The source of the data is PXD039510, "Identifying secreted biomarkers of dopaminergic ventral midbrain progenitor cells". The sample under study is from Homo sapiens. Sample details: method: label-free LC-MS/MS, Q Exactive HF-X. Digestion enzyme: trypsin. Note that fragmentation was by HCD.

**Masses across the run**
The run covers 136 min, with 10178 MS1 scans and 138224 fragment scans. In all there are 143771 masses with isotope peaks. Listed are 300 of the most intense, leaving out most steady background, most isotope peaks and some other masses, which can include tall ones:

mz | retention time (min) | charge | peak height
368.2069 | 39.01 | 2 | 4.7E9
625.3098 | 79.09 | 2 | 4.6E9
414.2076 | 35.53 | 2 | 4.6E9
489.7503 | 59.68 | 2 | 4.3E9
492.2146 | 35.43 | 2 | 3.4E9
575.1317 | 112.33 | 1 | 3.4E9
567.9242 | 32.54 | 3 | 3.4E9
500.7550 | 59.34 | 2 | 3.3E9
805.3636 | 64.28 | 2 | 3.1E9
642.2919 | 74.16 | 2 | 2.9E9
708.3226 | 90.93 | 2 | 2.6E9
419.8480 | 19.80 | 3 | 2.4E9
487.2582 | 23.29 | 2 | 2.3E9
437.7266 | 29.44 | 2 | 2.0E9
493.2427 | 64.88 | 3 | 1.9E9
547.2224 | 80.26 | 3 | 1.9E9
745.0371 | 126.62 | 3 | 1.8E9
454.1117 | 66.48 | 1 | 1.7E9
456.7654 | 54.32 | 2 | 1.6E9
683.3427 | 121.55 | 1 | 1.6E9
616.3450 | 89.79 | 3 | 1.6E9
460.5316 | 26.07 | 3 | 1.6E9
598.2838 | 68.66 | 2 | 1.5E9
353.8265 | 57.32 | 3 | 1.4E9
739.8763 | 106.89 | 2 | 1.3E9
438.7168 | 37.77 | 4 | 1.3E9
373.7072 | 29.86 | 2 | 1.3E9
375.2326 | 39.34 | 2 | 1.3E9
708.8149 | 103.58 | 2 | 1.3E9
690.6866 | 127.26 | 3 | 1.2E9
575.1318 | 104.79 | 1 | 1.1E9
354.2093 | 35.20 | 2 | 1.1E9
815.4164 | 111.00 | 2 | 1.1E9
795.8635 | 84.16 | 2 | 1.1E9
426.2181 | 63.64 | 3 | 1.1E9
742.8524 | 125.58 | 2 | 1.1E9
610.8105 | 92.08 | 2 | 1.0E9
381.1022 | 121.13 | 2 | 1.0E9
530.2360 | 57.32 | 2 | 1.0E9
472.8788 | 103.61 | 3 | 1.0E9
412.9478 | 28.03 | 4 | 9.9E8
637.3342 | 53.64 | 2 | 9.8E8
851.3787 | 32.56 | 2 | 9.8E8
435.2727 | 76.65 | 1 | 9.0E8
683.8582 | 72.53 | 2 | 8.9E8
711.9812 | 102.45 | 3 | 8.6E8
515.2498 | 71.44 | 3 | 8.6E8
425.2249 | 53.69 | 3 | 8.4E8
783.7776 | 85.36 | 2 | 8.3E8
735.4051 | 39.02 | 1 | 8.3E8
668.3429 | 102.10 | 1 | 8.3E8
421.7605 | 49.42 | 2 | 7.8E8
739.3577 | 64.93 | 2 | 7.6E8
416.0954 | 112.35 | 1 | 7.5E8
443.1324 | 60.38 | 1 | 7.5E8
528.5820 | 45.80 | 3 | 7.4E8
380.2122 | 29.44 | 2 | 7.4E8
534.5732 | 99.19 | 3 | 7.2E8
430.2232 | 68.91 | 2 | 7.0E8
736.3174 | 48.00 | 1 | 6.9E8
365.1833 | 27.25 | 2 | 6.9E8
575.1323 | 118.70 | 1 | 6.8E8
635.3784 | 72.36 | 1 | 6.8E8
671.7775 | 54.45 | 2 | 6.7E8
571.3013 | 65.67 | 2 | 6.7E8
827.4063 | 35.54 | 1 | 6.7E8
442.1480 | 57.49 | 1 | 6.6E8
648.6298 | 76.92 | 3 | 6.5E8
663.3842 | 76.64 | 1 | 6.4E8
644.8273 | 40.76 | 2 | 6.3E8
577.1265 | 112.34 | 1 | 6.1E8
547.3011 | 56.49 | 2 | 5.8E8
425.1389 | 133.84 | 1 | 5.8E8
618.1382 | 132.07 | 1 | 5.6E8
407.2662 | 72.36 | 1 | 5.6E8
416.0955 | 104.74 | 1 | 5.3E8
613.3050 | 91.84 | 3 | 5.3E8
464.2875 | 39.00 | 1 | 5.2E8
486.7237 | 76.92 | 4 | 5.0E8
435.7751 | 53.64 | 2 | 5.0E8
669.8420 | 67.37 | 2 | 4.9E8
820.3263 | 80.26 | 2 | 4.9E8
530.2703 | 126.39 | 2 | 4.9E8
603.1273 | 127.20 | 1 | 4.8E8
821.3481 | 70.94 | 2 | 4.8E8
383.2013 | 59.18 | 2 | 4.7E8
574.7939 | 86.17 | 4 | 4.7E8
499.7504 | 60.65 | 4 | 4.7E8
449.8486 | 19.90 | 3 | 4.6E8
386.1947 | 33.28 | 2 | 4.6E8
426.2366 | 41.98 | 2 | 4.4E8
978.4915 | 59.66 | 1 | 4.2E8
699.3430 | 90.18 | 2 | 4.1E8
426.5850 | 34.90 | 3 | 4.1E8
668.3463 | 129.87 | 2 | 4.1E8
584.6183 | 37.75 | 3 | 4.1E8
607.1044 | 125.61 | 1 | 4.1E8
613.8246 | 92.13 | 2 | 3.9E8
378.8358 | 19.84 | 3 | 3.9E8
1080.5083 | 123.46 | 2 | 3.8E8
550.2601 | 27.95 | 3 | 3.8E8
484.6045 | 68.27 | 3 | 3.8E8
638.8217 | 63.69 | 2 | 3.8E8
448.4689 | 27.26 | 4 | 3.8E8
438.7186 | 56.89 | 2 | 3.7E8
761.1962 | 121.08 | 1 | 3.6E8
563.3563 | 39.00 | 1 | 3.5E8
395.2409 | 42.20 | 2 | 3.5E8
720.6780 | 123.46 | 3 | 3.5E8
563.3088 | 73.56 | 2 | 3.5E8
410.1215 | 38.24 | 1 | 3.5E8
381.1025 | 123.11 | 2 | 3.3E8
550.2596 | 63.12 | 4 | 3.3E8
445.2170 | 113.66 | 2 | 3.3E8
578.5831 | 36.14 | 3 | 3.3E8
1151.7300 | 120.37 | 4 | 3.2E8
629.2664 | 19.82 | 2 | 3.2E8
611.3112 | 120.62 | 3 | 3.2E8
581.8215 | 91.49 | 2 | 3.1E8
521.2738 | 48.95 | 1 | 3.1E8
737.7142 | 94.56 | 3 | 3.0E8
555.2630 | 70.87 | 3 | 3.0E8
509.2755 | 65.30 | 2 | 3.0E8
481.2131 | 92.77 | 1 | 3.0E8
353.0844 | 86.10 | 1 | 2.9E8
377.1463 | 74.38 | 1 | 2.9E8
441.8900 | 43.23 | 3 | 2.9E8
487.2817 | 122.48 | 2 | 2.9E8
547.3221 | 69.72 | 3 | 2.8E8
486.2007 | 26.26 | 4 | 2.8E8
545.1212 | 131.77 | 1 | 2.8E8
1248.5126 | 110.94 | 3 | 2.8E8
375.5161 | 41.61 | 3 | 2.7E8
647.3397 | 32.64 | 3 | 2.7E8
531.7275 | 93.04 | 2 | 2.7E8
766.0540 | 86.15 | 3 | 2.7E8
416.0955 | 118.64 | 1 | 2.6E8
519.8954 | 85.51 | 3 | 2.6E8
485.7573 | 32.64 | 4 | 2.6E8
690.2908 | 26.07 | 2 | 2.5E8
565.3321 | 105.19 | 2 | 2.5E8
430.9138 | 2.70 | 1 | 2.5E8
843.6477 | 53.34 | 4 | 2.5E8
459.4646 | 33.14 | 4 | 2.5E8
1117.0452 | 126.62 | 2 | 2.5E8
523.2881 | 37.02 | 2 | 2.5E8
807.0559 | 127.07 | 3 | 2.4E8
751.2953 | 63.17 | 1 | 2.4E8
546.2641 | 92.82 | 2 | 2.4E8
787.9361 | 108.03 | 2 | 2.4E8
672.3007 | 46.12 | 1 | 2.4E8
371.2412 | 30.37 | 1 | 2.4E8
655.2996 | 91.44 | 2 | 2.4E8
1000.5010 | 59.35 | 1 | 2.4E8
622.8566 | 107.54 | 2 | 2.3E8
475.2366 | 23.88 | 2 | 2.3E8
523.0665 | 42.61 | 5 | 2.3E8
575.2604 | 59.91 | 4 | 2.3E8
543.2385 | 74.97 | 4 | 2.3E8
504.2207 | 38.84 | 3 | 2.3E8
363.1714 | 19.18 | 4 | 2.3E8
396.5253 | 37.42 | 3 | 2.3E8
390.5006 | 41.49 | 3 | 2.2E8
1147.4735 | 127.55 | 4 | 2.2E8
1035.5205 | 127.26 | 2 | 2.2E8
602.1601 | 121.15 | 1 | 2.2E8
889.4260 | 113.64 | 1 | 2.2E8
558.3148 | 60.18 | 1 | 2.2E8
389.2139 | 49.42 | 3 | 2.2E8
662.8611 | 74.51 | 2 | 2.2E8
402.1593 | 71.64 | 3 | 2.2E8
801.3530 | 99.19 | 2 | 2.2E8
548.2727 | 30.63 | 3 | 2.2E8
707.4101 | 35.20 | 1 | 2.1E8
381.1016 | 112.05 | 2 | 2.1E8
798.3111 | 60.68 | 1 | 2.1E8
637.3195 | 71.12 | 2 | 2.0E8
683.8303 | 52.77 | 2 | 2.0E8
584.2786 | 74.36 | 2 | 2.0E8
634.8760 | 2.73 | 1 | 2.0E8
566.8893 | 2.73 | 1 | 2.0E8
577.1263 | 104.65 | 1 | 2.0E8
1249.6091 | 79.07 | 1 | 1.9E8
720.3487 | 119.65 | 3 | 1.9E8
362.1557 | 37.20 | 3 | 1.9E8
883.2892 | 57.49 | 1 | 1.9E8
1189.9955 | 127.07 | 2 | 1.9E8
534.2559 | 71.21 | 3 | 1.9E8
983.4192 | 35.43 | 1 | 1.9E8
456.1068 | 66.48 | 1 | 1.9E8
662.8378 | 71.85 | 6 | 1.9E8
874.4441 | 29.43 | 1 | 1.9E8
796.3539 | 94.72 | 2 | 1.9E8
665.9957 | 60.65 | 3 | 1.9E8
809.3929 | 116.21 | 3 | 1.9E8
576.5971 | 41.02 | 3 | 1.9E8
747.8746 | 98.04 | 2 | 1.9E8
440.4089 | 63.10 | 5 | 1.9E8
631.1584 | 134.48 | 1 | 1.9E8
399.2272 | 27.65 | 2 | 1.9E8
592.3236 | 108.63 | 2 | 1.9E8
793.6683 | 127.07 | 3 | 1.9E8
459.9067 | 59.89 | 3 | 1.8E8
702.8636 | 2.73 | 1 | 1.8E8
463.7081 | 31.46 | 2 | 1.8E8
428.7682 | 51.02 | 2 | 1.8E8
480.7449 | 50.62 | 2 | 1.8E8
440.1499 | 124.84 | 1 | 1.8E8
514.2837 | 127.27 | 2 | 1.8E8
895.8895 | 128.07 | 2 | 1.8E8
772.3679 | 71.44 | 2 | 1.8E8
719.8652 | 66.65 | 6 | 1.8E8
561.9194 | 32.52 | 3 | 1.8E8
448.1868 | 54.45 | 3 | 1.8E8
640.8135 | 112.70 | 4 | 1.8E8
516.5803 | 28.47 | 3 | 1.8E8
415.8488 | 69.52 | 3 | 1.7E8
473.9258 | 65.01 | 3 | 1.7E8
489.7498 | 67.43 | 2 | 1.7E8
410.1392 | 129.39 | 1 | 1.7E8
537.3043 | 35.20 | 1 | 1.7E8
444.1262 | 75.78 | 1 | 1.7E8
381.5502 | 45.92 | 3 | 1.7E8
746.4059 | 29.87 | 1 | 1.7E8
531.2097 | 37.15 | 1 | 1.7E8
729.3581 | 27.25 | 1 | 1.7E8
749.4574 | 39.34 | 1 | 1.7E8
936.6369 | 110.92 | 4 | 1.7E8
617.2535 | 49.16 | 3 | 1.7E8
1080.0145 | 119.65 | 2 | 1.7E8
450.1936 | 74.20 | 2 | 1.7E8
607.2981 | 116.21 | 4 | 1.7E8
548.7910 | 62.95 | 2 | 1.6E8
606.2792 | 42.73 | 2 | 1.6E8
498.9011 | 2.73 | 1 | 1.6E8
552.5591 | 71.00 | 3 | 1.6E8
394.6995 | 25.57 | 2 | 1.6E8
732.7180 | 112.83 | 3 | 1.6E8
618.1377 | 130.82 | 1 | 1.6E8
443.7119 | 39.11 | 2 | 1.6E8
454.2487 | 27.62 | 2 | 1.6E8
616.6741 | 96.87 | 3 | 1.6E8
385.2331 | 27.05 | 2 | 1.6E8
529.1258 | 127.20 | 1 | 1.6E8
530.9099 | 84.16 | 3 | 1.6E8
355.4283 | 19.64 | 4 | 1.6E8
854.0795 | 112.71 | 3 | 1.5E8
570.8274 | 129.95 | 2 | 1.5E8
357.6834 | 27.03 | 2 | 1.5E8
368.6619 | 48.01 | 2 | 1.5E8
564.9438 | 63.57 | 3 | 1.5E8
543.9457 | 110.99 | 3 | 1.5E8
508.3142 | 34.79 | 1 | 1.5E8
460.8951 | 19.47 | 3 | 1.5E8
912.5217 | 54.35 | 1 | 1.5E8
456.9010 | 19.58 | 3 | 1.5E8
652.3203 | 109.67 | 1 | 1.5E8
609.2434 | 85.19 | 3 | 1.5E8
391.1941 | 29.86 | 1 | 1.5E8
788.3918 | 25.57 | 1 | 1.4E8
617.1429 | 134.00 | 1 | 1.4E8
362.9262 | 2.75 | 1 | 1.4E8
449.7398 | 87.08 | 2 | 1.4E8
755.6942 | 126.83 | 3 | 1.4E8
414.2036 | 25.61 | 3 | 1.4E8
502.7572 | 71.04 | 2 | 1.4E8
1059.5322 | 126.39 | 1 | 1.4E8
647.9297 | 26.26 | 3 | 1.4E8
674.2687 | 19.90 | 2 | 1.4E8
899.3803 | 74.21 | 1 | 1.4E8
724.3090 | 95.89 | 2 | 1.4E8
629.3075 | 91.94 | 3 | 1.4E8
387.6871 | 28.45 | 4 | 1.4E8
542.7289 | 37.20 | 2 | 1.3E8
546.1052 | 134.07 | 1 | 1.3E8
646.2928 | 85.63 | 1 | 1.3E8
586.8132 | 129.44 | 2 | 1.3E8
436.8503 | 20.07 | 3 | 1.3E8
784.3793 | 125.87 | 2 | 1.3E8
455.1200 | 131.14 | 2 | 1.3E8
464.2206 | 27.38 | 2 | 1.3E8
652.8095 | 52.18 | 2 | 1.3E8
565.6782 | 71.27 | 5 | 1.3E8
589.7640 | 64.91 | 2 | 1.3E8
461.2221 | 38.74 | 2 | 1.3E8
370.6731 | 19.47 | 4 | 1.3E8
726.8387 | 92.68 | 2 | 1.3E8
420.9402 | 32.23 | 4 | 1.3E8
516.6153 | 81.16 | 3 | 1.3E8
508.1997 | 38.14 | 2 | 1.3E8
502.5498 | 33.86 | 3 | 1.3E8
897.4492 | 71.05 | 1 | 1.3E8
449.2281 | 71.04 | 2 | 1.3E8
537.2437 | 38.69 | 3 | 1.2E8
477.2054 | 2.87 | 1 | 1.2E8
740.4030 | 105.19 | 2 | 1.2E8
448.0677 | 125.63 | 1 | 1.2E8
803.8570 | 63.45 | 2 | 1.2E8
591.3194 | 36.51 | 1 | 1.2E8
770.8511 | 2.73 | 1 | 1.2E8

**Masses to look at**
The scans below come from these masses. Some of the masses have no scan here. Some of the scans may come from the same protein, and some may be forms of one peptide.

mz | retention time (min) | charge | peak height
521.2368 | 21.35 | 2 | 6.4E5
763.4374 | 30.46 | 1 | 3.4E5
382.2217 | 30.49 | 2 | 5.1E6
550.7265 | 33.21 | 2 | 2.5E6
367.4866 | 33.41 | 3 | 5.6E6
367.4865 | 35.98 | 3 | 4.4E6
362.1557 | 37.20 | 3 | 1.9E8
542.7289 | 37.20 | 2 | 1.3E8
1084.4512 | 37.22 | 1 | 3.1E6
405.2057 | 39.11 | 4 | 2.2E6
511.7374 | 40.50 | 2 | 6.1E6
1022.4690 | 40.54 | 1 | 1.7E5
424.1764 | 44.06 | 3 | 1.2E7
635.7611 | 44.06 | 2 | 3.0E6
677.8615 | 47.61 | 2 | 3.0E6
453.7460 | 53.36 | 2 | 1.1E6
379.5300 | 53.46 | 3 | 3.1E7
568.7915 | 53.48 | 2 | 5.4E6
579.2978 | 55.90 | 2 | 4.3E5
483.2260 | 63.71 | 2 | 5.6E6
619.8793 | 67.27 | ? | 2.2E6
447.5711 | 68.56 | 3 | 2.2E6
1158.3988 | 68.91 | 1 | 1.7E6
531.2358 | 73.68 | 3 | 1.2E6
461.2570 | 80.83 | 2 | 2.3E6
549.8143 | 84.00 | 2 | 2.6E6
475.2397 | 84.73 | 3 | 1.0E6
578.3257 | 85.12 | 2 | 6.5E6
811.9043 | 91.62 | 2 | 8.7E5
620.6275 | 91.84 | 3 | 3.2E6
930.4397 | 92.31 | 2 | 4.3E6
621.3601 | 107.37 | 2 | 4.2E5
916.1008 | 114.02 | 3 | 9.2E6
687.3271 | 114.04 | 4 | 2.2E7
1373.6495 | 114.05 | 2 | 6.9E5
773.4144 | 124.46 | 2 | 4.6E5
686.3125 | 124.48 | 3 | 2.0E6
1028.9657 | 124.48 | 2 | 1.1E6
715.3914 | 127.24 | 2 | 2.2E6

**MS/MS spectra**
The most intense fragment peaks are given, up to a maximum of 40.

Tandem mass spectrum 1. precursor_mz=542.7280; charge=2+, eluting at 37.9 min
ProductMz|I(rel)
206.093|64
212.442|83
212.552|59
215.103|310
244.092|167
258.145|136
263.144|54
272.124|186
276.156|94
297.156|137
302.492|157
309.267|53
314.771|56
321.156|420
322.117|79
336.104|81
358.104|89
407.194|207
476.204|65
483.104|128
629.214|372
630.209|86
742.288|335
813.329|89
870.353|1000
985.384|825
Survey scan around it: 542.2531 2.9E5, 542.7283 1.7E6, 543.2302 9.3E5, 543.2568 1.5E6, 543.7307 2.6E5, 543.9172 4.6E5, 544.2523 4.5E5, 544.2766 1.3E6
Ions assigned:
276.16: y2
407.19: y3
629.21: y4
742.29: y5
813.33: y6
870.35: y7
985.38: y8
215.10: b2
272.12: b3
258.15: y2-H2O
244.09: int. DGA
336.10: int. LC[+119.0041]
483.10: int. C[+119.0041]ME
Match: VDGALC[+119.0041]MEK
Posterior probability: 90%
Source protein: Hemopexin (HPX, P02790)

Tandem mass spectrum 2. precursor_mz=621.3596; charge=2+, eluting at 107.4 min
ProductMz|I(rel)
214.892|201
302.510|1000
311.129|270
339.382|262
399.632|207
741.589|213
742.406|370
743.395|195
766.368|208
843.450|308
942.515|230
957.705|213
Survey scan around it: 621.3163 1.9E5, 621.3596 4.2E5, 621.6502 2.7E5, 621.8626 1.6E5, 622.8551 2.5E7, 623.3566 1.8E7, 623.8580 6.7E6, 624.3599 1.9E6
Ions assigned:
742.41: y6
843.45: y7
942.52: y8
Match: VSIVTPEDILR
Posterior probability: 90%
Source protein: Ubiquitin carboxyl-terminal hydrolase 14 (USP14, P54578)

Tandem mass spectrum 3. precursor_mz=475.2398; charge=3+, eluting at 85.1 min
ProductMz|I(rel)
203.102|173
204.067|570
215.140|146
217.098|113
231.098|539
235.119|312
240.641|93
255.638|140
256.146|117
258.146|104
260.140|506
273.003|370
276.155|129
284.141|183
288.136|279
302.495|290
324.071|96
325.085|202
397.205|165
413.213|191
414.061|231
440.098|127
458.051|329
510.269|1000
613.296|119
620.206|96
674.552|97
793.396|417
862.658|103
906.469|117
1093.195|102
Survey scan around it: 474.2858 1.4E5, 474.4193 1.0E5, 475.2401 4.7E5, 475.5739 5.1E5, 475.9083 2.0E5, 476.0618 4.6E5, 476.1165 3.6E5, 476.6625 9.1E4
Ions assigned:
276.16: y2
413.21: y3
510.27: y4
255.64: y4^2+
793.40: y6
397.21: y6^2+
906.47: y7
288.14: b2
258.15: y2-H2O
613.30: b5-H2O
260.14: a2
203.10: int. TE-CO
231.10: int. TE
235.12: int. PH
256.15: int. PW-CO
284.14: int. PW
Match: TWTELPWPHEK
Posterior probability: 99%
Source protein: Hemopexin (HPX, P02790)

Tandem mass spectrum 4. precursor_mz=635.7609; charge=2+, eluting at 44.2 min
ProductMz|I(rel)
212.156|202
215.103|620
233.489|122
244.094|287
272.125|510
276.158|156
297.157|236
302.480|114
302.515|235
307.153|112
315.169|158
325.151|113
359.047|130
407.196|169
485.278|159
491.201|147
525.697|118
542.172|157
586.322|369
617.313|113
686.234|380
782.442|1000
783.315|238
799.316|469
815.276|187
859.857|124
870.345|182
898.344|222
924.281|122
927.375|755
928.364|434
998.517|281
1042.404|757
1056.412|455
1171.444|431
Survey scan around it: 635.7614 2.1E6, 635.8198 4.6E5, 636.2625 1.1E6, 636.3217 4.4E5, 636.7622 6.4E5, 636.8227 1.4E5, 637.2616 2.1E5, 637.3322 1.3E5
Compared with scan 1, the neutral mass is about 186.07 Da heavier. The peaks in common include that scan's b2, b3, y2 and y3. Moved by the same mass: scan 1's y4 to 815.28, y5 to 928.36, y7 to 1056.41, y8 to 1171.44.
Ions assigned:
276.16: y2
407.20: y3
815.28: y4
928.36: y5
1056.41: y7
1171.44: y8
215.10: b2
272.13: b3
491.20: y6-H2O^2+
325.15: b4-H2O
244.09: int. DGA
Match: VDGALC[+305.0682]MEK
Posterior probability: 90%
Source protein: Hemopexin (HPX, P02790)

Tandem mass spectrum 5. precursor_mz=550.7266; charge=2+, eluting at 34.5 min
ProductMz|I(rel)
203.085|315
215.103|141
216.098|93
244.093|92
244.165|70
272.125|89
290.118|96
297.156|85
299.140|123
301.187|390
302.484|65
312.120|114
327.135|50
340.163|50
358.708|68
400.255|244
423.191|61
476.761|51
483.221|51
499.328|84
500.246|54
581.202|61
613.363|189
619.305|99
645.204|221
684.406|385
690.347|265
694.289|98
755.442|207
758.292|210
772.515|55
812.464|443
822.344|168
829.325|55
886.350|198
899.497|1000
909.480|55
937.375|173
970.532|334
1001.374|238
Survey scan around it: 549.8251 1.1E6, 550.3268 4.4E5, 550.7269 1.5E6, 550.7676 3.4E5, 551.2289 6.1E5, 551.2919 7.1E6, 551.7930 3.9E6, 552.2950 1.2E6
Against scan 1, the neutral mass is about 16.00 Da heavier. Shared peaks include scan 1's b2 and b3. Moved by the same mass: that scan's y3 to 423.19, y4 to 645.20, y5 to 758.29, y6 to 829.33, y7 to 886.35.
Ions assigned:
423.19: y3
645.20: y4
758.29: y5
829.33: y6
886.35: y7
1001.37: y8
215.10: b2
272.13: b3
694.29: y5-CH4SO
822.34: y7-CH4SO
937.38: y8-CH4SO
Match: VDGALC[+119.0041]M[+15.9949]EK
Posterior probability: 90%
Source protein: Hemopexin (HPX, P02790)

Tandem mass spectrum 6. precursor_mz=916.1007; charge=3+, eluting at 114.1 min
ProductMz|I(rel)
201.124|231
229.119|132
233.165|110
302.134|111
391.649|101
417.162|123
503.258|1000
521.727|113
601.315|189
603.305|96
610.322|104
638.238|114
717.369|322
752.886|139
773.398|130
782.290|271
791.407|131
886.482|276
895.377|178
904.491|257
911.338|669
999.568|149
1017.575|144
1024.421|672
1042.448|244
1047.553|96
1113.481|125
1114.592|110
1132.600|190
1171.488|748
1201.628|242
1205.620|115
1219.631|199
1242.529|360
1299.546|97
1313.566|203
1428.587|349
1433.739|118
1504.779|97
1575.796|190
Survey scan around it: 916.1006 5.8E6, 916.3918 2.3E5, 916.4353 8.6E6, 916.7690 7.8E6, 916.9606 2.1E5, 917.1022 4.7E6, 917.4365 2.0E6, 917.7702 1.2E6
Ions assigned:
503.26: y5
911.34: y6
1024.42: y7
1171.49: y8
1242.53: y9
1313.57: y10
1428.59: y11
229.12: b2
791.41: b8
904.49: b9
1017.58: b10
1132.60: b11
1219.63: b12
610.32: b12^2+
1433.74: b14
717.37: b14^2+
1504.78: b15
752.89: b15^2+
1575.80: b16
773.40: b8-H2O
886.48: b9-H2O
999.57: b10-H2O
1114.59: b11-H2O
1201.63: b12-H2O
601.32: b12-H2O^2+
201.12: a2
302.13: int. DSV
417.16: int. DSVD
Match: EVGTPHGIILDSVDAAFIC[+305.0682]PGSSR
Posterior probability: 90%
Source protein: Hemopexin (HPX, P02790)

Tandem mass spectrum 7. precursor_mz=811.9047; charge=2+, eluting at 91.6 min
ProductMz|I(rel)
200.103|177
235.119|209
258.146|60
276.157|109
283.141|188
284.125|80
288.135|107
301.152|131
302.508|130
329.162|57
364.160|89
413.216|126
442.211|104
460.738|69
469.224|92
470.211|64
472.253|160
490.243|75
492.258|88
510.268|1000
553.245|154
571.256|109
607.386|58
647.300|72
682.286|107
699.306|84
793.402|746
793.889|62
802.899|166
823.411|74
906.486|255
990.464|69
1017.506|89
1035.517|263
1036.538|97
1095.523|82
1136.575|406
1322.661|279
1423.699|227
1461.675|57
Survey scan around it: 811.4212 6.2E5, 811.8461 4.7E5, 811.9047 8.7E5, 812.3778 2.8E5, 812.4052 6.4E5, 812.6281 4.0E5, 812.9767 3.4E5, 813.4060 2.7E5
Compared with scan 3, the neutral mass is about 199.10 Da heavier. The peaks in common include scan 3's y2, y3, y4, y6 and y7.
Ions assigned:
276.16: y2
413.22: y3
510.27: y4
793.40: y6
906.49: y7
1136.58: y9
1322.66: y10
1423.70: y11
200.10: b2
301.15: b3
258.15: y2-H2O
492.26: y4-H2O
283.14: b3-H2O
284.13: b3-NH3
469.22: b4-H2O
571.26: b5-NH3
699.31: b6-H2O
1095.52: b9-H2O
802.90: parent-H2O^2+
235.12: int. PH
288.14: int. TW
364.16: int. PHE
647.30: int. PWPHE
Match: QATWTELPWPHEK
Posterior probability: 99%
Source protein: Hemopexin (HPX, P02790)

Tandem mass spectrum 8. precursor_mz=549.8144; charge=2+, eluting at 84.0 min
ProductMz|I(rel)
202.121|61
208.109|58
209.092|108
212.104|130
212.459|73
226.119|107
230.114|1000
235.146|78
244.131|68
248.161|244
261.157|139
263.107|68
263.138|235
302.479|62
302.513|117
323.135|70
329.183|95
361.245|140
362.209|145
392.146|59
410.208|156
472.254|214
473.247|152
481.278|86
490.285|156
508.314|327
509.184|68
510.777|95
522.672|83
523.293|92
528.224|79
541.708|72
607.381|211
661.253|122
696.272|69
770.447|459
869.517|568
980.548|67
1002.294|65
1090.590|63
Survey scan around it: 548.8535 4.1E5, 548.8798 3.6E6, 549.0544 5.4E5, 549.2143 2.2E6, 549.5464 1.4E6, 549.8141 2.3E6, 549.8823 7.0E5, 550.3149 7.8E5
Ions assigned:
248.16: y2
361.25: y3
508.31: y4
607.38: y5
770.45: y6
869.52: y7
230.11: b2
329.18: b3
980.55: y8-NH3
490.29: y8-H2O^2+
212.10: b2-H2O
202.12: a2
235.15: int. VY-CO
263.14: int. VY
362.21: int. VYV
410.21: int. YVF
523.29: int. YVFL
Match: TQVYVFLTK
Posterior probability: 99%
Source protein: Hemopexin (HPX, P02790)

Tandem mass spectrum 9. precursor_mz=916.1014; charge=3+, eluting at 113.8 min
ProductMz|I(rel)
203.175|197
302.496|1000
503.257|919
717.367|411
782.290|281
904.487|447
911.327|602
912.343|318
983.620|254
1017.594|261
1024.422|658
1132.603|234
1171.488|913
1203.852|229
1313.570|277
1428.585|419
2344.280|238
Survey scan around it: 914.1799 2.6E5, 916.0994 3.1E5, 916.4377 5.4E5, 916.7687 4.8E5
Ions assigned:
503.26: y5
911.33: y6
1024.42: y7
1171.49: y8
1313.57: y10
1428.59: y11
904.49: b9
1132.60: b11
717.37: b14^2+
Match: EVGTPHGIILDSVDAAFIC[+305.0682]PGSSR
Posterior probability: 40%
Source protein: Hemopexin (HPX, P02790), if the peptide is right

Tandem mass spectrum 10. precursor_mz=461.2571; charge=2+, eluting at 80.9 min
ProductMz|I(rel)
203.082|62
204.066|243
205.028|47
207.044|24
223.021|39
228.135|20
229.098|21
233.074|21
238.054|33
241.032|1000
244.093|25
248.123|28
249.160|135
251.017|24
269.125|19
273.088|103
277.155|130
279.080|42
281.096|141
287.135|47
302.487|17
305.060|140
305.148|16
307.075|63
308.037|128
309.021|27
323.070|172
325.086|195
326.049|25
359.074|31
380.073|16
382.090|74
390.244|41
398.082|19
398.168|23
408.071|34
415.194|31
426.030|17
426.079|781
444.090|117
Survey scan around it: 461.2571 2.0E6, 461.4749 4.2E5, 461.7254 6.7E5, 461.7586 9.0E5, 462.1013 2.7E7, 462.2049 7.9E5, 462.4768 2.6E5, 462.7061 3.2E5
Ions assigned:
248.12: y2
305.15: y3
277.16: b2
390.24: b3
287.14: y3-H2O
415.19: y4-H2O
249.16: a2
Match: LYLVQGTQ
Posterior probability: 30%
Source protein: Hemopexin (HPX, P02790), if the peptide is right

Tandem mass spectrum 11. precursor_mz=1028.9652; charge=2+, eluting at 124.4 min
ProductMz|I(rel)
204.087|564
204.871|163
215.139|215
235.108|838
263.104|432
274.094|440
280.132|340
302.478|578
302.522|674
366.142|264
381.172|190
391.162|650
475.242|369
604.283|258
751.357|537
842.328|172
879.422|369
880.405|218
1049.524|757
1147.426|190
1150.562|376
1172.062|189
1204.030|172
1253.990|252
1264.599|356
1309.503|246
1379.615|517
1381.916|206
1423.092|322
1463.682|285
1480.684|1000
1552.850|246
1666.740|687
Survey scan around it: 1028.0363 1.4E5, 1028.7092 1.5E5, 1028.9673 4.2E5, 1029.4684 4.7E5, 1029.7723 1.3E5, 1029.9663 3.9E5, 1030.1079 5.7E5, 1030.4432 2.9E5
Ions assigned:
475.24: y3
604.28: y4
751.36: y5
879.42: y6
1049.52: y8
1150.56: y9
1264.60: y10
1379.62: y11
1480.68: y12
1666.74: y13
263.10: b2
391.16: b3
1463.68: y12-NH3
235.11: a2
Match: DFQWTDNTGLQFENWR
Posterior probability: 99%
Source protein: Neurocan core protein (NCAN, O14594)

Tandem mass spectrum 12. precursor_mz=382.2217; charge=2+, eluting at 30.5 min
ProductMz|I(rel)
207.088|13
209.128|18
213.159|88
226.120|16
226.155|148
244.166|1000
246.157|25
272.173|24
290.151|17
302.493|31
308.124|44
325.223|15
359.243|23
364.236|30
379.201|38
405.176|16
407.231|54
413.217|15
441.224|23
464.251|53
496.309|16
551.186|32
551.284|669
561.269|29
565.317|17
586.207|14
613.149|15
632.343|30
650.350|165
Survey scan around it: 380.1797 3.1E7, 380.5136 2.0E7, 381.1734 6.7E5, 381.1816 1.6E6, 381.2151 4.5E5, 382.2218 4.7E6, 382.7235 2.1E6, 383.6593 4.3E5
Ions assigned:
244.17: y2
407.23: y3
464.25: y4
551.28: y5
650.35: y6
213.16: b2
226.16: y2-H2O
632.34: y6-H2O
308.12: int. SGY
405.18: int. SGYP
Match: LVSGYPK
Posterior probability: 99%
Source protein: Hemopexin (HPX, P02790)

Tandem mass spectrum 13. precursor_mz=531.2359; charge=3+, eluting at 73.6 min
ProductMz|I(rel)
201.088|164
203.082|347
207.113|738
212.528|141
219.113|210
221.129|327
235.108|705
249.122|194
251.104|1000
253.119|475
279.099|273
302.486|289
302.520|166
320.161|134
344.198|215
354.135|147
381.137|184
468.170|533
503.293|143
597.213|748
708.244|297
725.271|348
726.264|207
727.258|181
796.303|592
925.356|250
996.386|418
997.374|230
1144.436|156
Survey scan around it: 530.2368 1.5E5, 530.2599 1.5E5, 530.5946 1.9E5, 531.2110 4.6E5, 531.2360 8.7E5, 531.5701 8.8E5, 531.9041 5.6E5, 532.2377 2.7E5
Ions assigned:
468.17: y3
597.21: y4
725.27: y5
796.30: y6
925.36: y7
996.39: y8
235.11: b2
708.24: y5-NH3
354.14: y5-H2O^2+
207.11: a2
201.09: int. AE
219.11: int. FA
221.13: int. TF-CO
249.12: int. TF
320.16: int. TFA
Match: YALTFAEAQEAC[+119.0041]R
Posterior probability: 85%
Source protein: Neurocan core protein (NCAN, O14594)

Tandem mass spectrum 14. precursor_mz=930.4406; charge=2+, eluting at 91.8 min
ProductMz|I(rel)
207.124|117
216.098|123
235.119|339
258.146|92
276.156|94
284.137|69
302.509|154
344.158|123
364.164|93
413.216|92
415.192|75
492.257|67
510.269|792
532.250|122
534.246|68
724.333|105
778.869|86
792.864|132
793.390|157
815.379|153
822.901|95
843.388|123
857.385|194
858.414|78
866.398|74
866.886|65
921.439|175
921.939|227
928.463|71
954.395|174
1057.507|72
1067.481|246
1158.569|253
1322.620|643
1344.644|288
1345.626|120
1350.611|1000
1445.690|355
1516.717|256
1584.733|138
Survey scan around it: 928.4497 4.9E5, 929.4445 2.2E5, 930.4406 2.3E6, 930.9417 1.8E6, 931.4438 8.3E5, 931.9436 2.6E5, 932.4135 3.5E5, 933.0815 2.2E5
Relative to scan 7, this peptide measures about 237.07 Da heavier. The peaks in common include scan 7's y2, y3, y4 and y6.
Ions assigned:
276.16: y2
413.22: y3
510.27: y4
793.39: y6
1057.51: y8
1158.57: y9
1344.64: y10
1445.69: y11
1516.72: y12
822.90: y13^2+
858.41: y14^2+
216.10: b3
344.16: b4
415.19: b5
954.40: b9
1067.48: b10
1350.61: b12
1584.73: b14
792.86: b14^2+
857.39: b15^2+
258.15: y2-H2O
492.26: y4-H2O
1322.62: a12
921.44: parent-H2O^2+
921.94: parent-NH3^2+
207.12: int. PH-CO
235.12: int. PH
364.16: int. PHE
Match: SGAQATWTELPWPHEK, carrying a sodium ion in place of a proton (+21.982 Da) at an undetermined site
Posterior probability: 90%
Source protein: Hemopexin (HPX, P02790)

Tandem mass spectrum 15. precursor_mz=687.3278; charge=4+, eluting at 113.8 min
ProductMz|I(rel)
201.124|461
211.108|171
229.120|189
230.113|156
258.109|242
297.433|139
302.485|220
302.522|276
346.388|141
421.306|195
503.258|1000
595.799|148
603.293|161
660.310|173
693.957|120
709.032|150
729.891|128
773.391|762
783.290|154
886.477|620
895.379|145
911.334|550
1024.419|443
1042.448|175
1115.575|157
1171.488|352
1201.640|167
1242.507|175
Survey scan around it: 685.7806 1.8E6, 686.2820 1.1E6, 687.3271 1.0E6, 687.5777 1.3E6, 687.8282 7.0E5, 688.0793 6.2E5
Ions assigned:
503.26: y5
911.33: y6
1024.42: y7
1171.49: y8
229.12: b2
211.11: b2-H2O
603.29: b6-H2O
660.31: b7-H2O
773.39: b8-H2O
886.48: b9-H2O
201.12: a2
258.11: int. DAA
Match: EVGTPHGIILDSVDAAFIC[+305.0682]PGSSR
Posterior probability: 40%
Source protein: Hemopexin (HPX, P02790), if the peptide is right

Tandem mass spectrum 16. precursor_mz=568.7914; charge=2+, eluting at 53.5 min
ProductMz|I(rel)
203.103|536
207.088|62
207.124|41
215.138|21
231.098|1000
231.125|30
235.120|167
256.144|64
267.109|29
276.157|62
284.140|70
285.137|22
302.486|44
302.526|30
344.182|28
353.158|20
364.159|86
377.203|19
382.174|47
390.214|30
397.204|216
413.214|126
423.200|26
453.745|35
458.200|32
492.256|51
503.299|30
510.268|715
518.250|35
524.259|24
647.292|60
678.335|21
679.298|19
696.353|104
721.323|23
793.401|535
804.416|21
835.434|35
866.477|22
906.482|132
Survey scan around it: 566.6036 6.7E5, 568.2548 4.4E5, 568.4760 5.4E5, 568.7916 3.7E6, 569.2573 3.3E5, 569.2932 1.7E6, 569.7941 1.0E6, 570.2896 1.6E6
Against scan 3, the neutral mass is about 287.13 Da lighter. Shared peaks include scan 3's y2, y3, y4, y6, y6^2+ and y7.
Ions assigned:
276.16: y2
413.21: y3
510.27: y4
696.35: y5
793.40: y6
397.20: y6^2+
906.48: y7
453.75: y7^2+
231.10: b2
344.18: b3
492.26: y4-H2O
678.34: y5-H2O
203.10: a2
207.12: int. PH-CO
235.12: int. PH
256.14: int. PW-CO
267.11: int. HE
284.14: int. PW
364.16: int. PHE
518.25: int. PWPH
647.29: int. PWPHE
Match: TELPWPHEK
Posterior probability: 99%
Source protein: Hemopexin (HPX, P02790)

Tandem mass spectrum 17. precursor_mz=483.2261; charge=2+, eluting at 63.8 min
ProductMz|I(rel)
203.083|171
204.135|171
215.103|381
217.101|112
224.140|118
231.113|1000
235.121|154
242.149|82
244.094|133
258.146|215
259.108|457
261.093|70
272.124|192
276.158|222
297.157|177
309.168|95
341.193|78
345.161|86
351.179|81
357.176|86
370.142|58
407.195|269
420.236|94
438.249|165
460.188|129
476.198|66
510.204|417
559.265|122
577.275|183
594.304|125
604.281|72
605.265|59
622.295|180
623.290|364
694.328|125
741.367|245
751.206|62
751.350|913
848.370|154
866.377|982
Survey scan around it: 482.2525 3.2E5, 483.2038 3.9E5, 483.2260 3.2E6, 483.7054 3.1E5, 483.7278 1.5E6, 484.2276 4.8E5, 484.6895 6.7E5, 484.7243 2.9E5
Against scan 1, the neutral mass is about 119.00 Da lighter. Recurring here: scan 1's b2, b3, y2 and y3. Shifted by that mass: that scan's y4 to 510.20, y5 to 623.29, y6 to 694.33, y7 to 751.35, y8 to 866.38.
Ions assigned:
276.16: y2
407.20: y3
510.20: y4
623.29: y5
694.33: y6
751.35: y7
866.38: y8
215.10: b2
272.12: b3
258.15: y2-H2O
848.37: y8-H2O
217.10: int. LC
242.15: int. GAL
244.09: int. DGA
261.09: int. ME
345.16: int. GALC
357.18: int. DGAL
Match: VDGALCMEK
Posterior probability: 99%
Source protein: Hemopexin (HPX, P02790)

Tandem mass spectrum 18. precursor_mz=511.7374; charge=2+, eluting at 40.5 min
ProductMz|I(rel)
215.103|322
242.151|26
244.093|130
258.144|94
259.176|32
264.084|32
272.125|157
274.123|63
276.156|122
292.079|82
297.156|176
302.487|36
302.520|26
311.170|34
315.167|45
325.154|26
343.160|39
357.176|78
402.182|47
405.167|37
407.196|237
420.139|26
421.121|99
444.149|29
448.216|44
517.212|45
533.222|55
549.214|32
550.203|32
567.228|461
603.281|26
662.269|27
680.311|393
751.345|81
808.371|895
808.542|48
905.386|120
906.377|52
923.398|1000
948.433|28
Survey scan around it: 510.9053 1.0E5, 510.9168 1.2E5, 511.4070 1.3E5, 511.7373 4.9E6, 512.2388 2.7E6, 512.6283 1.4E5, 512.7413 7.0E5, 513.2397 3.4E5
Relative to scan 17, the neutral mass is about 57.02 Da heavier. Recurring here: scan 17's b2, b3, y2 and y3. Shifted by that mass: scan 17's y4 to 567.23, y5 to 680.31, y6 to 751.35, y7 to 808.37, y8 to 923.40.
Ions assigned:
276.16: y2
407.20: y3
567.23: y4
680.31: y5
751.35: y6
808.37: y7
923.40: y8
215.10: b2
272.13: b3
343.16: b4
258.14: y2-H2O
549.21: y4-H2O
550.20: y4-NH3
905.39: y8-H2O
906.38: y8-NH3
325.15: b4-H2O
315.17: a4
242.15: int. GAL
244.09: int. DGA
264.08: int. C[+57.0215]M-CO
274.12: int. LC[+57.0215]
292.08: int. C[+57.0215]M
357.18: int. DGAL
402.18: int. GALC[+57.0215]
421.12: int. C[+57.0215]ME
Match: VDGALC[+57.0215]MEK
Posterior probability: 99%
Source protein: Hemopexin (HPX, P02790)

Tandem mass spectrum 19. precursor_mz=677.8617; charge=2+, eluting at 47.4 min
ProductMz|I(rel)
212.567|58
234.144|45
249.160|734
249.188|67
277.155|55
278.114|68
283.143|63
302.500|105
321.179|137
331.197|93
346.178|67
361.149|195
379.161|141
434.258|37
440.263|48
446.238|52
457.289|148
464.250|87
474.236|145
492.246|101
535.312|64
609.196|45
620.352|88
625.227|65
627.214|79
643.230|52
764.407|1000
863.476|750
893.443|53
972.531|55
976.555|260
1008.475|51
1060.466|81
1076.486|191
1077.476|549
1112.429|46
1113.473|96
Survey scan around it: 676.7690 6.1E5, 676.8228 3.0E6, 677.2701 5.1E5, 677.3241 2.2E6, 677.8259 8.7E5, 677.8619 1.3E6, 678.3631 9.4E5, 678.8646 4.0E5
Ions assigned:
457.29: y3
620.35: y4
764.41: y6
863.48: y7
976.56: y8
278.11: b3
379.16: b4
492.25: b5
440.26: y3-NH3
361.15: b4-H2O
474.24: b5-H2O
464.25: a5
446.24: int. YPK[+57.0215]
Match: GGYTLVSGYPK[+57.0215]R
Posterior probability: 70%
Source protein: Hemopexin (HPX, P02790), if the peptide is right

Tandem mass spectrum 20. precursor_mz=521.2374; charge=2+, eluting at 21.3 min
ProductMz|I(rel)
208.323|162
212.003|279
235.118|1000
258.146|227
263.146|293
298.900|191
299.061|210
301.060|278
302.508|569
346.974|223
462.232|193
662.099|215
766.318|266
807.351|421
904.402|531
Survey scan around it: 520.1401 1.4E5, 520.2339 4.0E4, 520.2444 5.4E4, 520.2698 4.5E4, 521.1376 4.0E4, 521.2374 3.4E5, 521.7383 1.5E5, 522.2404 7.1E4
Ions assigned:
462.23: y3
807.35: y6
904.40: y7
235.12: b2
766.32: b6
258.15: y2-H2O
Match: HPTEDWEK
Posterior probability: 99%
Source protein: Neurocan core protein (NCAN, O14594)

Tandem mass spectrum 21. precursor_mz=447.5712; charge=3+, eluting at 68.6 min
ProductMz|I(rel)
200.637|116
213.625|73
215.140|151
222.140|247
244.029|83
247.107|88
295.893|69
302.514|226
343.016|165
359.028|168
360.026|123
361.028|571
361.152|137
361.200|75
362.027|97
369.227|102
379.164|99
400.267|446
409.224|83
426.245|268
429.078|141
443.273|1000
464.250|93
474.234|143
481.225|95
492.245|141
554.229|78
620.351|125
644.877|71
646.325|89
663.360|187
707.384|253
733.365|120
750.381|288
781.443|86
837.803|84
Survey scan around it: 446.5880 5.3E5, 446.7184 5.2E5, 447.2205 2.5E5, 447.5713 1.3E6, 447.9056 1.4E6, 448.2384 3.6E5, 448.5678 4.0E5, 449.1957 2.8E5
Ions assigned:
443.27: y3
222.14: y3^2+
663.36: y5
750.38: y6
379.16: b4
492.25: b5
426.25: y3-NH3
213.63: y3-NH3^2+
646.33: y5-NH3
733.37: y6-NH3
361.15: b4-H2O
474.23: b5-H2O
464.25: a5
215.14: int. TL
Match: GGYTLVSGYPK[+43.0058]R
Posterior probability: 40%
Source protein: Hemopexin (HPX, P02790), if the peptide is right

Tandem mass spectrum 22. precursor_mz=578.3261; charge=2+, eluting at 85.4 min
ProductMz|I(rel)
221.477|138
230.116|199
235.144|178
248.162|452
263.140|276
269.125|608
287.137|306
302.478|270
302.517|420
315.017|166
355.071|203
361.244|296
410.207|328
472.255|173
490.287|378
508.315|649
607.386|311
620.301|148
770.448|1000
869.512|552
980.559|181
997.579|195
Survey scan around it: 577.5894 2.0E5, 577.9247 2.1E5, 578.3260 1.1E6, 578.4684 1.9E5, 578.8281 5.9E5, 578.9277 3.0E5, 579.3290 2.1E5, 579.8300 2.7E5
Compared with scan 8, this peptide measures about 57.02 Da heavier. The peaks in common include that scan's y2, y3, y4, y5, y6 and y7. Moved by the same mass: scan 8's b2 to 287.14 (b3 here).
Ions assigned:
248.16: y2
361.24: y3
508.32: y4
607.39: y5
770.45: y6
869.51: y7
997.58: y8
287.14: b3
980.56: y8-NH3
490.29: y8-H2O^2+
269.13: b3-H2O
230.12: int. TQ
235.14: int. VY-CO
263.14: int. VY
410.21: int. YVF
Match: GTQVYVFLTK
Posterior probability: 99%
Source protein: Hemopexin (HPX, P02790)

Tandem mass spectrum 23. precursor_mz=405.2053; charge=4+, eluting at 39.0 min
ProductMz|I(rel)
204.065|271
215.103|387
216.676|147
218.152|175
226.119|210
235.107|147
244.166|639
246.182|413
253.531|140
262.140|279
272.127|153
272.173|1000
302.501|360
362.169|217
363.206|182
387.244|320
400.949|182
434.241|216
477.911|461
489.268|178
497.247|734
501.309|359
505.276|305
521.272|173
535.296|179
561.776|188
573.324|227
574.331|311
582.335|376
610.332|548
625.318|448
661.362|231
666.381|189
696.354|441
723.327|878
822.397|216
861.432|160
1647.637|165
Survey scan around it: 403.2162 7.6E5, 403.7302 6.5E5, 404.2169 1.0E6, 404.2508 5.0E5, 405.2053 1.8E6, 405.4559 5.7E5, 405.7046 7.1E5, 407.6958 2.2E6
Ions assigned:
272.17: y2
501.31: y4
723.33: y5
362.17: y5^2+
822.40: y6
477.91: y11^3+
400.95: parent-NH3^4+
497.25: int. DRPQ
Match: WDRPQIVC[+119.0041]TKPR
Posterior probability: 40%
Source protein: Neurocan core protein (NCAN, O14594), if the peptide is right

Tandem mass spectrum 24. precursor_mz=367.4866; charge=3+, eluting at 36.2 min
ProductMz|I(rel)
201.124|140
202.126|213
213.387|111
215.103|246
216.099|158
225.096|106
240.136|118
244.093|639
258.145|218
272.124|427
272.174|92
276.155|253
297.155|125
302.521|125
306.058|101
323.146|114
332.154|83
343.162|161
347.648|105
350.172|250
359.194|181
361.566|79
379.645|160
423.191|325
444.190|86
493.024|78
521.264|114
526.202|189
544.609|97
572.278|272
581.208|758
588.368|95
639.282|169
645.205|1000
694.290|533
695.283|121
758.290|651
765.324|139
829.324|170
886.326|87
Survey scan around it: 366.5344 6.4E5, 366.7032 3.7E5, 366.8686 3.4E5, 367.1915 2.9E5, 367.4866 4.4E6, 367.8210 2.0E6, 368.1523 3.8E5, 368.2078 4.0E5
The same neutral mass as scan 5, in a different charge state, but 2 min later. The peaks in common include scan 5's b2, b3, y3, y4, y5 and y6.
Ions assigned:
276.16: y2
423.19: y3
645.21: y4
758.29: y5
379.65: y5^2+
829.32: y6
215.10: b2
272.12: b3
343.16: b4
258.15: y2-H2O
359.19: y3-CH4SO
581.21: y4-CH4SO
694.29: y5-CH4SO
347.65: y5-CH4SO^2+
765.32: y6-CH4SO
244.09: int. DGA
Match: VDGALC[+119.0041]M[+15.9949]EK
Posterior probability: 90%
Source protein: Hemopexin (HPX, P02790)

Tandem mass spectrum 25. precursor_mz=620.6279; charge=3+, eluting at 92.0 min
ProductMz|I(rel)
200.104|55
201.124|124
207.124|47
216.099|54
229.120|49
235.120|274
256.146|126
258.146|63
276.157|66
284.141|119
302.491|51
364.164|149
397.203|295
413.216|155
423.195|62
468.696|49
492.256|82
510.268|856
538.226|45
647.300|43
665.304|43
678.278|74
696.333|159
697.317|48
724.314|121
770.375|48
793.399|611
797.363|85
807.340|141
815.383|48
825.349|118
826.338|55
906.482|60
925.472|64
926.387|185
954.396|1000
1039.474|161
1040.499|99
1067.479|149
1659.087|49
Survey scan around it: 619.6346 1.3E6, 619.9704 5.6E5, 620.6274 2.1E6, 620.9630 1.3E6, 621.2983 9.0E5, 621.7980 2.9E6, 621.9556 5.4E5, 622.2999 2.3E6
The same neutral mass and time as scan 14, whose b3, b9, b10, y2, y3, y4 and y6 are here too. So this is probably the same peptide, although on its own this scan gives no match.
Ions assigned: no assignments
Match: unknown

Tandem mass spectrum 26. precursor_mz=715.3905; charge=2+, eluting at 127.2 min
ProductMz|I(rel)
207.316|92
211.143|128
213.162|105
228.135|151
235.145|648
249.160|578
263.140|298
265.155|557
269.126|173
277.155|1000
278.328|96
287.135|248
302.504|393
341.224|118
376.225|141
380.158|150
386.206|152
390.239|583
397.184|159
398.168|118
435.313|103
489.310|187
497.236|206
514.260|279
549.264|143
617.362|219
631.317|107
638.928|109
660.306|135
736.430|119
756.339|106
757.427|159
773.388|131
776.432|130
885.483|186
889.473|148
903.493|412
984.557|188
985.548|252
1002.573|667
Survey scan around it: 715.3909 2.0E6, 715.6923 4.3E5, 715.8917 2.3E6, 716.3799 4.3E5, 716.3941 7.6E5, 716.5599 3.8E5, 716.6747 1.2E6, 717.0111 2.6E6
Ions assigned:
265.16: y2
277.16: b2
390.24: b3
489.31: b4
617.36: b5
903.49: b8
1002.57: b9
757.43: b7-H2O
885.48: b8-H2O
984.56: b9-H2O
985.55: b9-NH3
249.16: a2
213.16: int. LV
228.14: int. VQ
235.15: int. VY-CO
263.14: int. VY
269.13: int. QGT-H2O
287.14: int. QGT
376.23: int. YLV
386.21: int. VQGT
Match: LYLVQGTQVYVF
Posterior probability: 99%
Source protein: Hemopexin (HPX, P02790)

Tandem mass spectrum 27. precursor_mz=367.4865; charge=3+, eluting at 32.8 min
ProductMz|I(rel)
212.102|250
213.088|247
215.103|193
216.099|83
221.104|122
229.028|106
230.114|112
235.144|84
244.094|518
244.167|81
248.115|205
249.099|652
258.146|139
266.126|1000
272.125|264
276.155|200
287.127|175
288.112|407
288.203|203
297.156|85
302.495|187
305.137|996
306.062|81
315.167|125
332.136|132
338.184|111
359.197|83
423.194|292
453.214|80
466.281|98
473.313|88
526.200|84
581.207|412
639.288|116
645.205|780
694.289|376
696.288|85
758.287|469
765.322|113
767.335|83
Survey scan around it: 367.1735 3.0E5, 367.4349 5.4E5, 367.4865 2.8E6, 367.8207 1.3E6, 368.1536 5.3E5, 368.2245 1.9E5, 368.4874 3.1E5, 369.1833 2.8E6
The same precursor as scan 24, but 3 min earlier. The peaks in common include that scan's b2, b3, y2, y3, y4 and y5.
Ions assigned:
276.16: y2
423.19: y3
212.10: y3^2+
645.21: y4
758.29: y5
215.10: b2
272.13: b3
258.15: y2-H2O
581.21: y4-CH4SO
694.29: y5-CH4SO
244.09: int. DGA
Match: VDGALC[+119.0041]M[+15.9949]EK
Posterior probability: 90%
Source protein: Hemopexin (HPX, P02790)

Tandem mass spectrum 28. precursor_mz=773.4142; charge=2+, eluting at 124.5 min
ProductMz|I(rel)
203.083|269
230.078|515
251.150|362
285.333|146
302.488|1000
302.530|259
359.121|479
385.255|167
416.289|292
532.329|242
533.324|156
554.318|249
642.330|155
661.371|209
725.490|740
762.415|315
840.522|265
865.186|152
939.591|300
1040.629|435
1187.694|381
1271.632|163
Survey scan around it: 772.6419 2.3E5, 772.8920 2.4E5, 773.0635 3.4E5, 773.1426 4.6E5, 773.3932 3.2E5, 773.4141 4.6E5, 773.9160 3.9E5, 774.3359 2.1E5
Ions assigned:
416.29: y4
725.49: y7
840.52: y8
939.59: y9
1040.63: y10
1187.69: y11
230.08: b2
359.12: b3
Match: DNEFTVDPVLGLVK
Posterior probability: 99%
Source protein: Protocadherin Fat 3 (FAT3, Q8TDW7)

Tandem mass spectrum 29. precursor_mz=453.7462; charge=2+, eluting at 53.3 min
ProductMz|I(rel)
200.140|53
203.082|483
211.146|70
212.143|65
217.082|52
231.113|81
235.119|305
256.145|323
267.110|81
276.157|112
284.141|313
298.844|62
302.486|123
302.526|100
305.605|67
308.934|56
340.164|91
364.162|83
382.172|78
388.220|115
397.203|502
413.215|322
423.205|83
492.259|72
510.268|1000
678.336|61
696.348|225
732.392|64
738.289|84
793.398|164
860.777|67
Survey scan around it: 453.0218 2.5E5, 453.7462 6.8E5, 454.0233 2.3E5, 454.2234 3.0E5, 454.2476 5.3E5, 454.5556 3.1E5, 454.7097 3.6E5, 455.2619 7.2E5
Relative to scan 16, this peptide measures about 230.09 Da lighter. The peaks in common include scan 16's y2, y3, y4, y5, y6 and y6^2+.
Ions assigned:
276.16: y2
413.22: y3
510.27: y4
696.35: y5
793.40: y6
397.20: y6^2+
211.15: b2
492.26: y4-H2O
678.34: y5-H2O
340.16: y5-NH3^2+
235.12: int. PH
256.15: int. PW-CO
267.11: int. HE
284.14: int. PW
364.16: int. PHE
Match: LPWPHEK
Posterior probability: 99%
Source protein: Hemopexin (HPX, P02790)

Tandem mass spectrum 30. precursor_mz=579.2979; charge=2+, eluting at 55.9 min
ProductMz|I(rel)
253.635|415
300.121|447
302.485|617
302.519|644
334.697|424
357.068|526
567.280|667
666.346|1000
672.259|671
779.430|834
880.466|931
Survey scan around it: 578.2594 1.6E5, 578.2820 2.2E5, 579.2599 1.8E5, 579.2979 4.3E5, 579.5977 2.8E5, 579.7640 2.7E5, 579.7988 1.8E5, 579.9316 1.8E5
Ions assigned:
567.28: y5
666.35: y6
779.43: y7
880.47: y8
Match: GGYTLVSGYP[+15.9949]K
Posterior probability: 35%
Source protein: Hemopexin (HPX, P02790), if the peptide is right

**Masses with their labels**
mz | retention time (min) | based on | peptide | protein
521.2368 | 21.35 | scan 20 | HPTEDWEK | NCAN
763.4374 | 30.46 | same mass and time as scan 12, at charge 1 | LVSGYPK | HPX
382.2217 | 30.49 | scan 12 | LVSGYPK | HPX
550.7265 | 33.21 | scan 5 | VDGALC[+119.0041]M[+15.9949]EK | HPX
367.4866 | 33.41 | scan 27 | VDGALC[+119.0041]M[+15.9949]EK | HPX
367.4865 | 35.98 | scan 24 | VDGALC[+119.0041]M[+15.9949]EK | HPX
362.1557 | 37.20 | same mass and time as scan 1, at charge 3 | VDGALC[+119.0041]MEK | HPX
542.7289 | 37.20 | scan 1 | VDGALC[+119.0041]MEK | HPX
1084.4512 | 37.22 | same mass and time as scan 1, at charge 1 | VDGALC[+119.0041]MEK | HPX
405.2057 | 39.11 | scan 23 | WDRPQIVC[+119.0041]TKPR (only a guess) | NCAN, if the peptide is right
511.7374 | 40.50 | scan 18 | VDGALC[+57.0215]MEK | HPX
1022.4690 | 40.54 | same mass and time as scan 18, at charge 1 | VDGALC[+57.0215]MEK | HPX
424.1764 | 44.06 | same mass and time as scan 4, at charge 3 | VDGALC[+305.0682]MEK | HPX
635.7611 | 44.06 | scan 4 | VDGALC[+305.0682]MEK | HPX
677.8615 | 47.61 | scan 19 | GGYTLVSGYPK[+57.0215]R (uncertain) | HPX, if the peptide is right
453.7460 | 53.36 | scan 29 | LPWPHEK | HPX
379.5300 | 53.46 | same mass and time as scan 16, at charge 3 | TELPWPHEK | HPX
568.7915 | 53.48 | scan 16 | TELPWPHEK | HPX
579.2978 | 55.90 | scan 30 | GGYTLVSGYP[+15.9949]K (only a guess) | HPX, if the peptide is right
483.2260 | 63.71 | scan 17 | VDGALCMEK | HPX
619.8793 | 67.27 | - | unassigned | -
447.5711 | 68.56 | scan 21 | GGYTLVSGYPK[+43.0058]R (only a guess) | HPX, if the peptide is right
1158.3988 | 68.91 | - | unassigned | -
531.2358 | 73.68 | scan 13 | YALTFAEAQEAC[+119.0041]R | NCAN
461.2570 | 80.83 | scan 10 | LYLVQGTQ (only a guess) | HPX, if the peptide is right
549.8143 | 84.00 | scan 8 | TQVYVFLTK | HPX
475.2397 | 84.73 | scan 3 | TWTELPWPHEK | HPX
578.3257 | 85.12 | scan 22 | GTQVYVFLTK | HPX
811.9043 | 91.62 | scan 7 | QATWTELPWPHEK | HPX
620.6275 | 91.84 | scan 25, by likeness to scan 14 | SGAQATWTELPWPHEK with a sodium ion in place of a proton (+21.982 Da) (unlocalised) | HPX
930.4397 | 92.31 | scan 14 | SGAQATWTELPWPHEK with a sodium ion in place of a proton (+21.982 Da); the site is not settled | HPX
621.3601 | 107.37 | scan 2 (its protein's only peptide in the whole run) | VSIVTPEDILR | USP14 (rests on one peptide)
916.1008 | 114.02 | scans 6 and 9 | EVGTPHGIILDSVDAAFIC[+305.0682]PGSSR | HPX
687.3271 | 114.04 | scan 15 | EVGTPHGIILDSVDAAFIC[+305.0682]PGSSR (only a guess) | HPX, if the peptide is right
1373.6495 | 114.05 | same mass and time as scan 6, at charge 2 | EVGTPHGIILDSVDAAFIC[+305.0682]PGSSR | HPX
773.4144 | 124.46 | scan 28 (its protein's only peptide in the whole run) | DNEFTVDPVLGLVK | FAT3 (rests on one peptide)
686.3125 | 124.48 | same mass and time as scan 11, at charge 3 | DFQWTDNTGLQFENWR | NCAN
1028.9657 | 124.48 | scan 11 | DFQWTDNTGLQFENWR | NCAN
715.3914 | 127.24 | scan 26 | LYLVQGTQVYVF | HPX

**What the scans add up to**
- Scans 1, 3, 4, 5, 6, 7, 8, 12, 14, 16, 17, 18, 22, 24, 26, 27 and 29: 11 peptides of Hemopexin (HPX, P02790). These scans cover residues 318-332, 337-343, 348-371 and 387-411 of its 462 residues. Scans 9, 10, 15, 19, 21 and 30 may belong here too.
- Scans 11, 13 and 20: 3 peptides of Neurocan core protein (NCAN, O14594). These scans cover residues 171-183, 1155-1170 and 1308-1315 of its 1321 residues. Scan 23 may belong here too.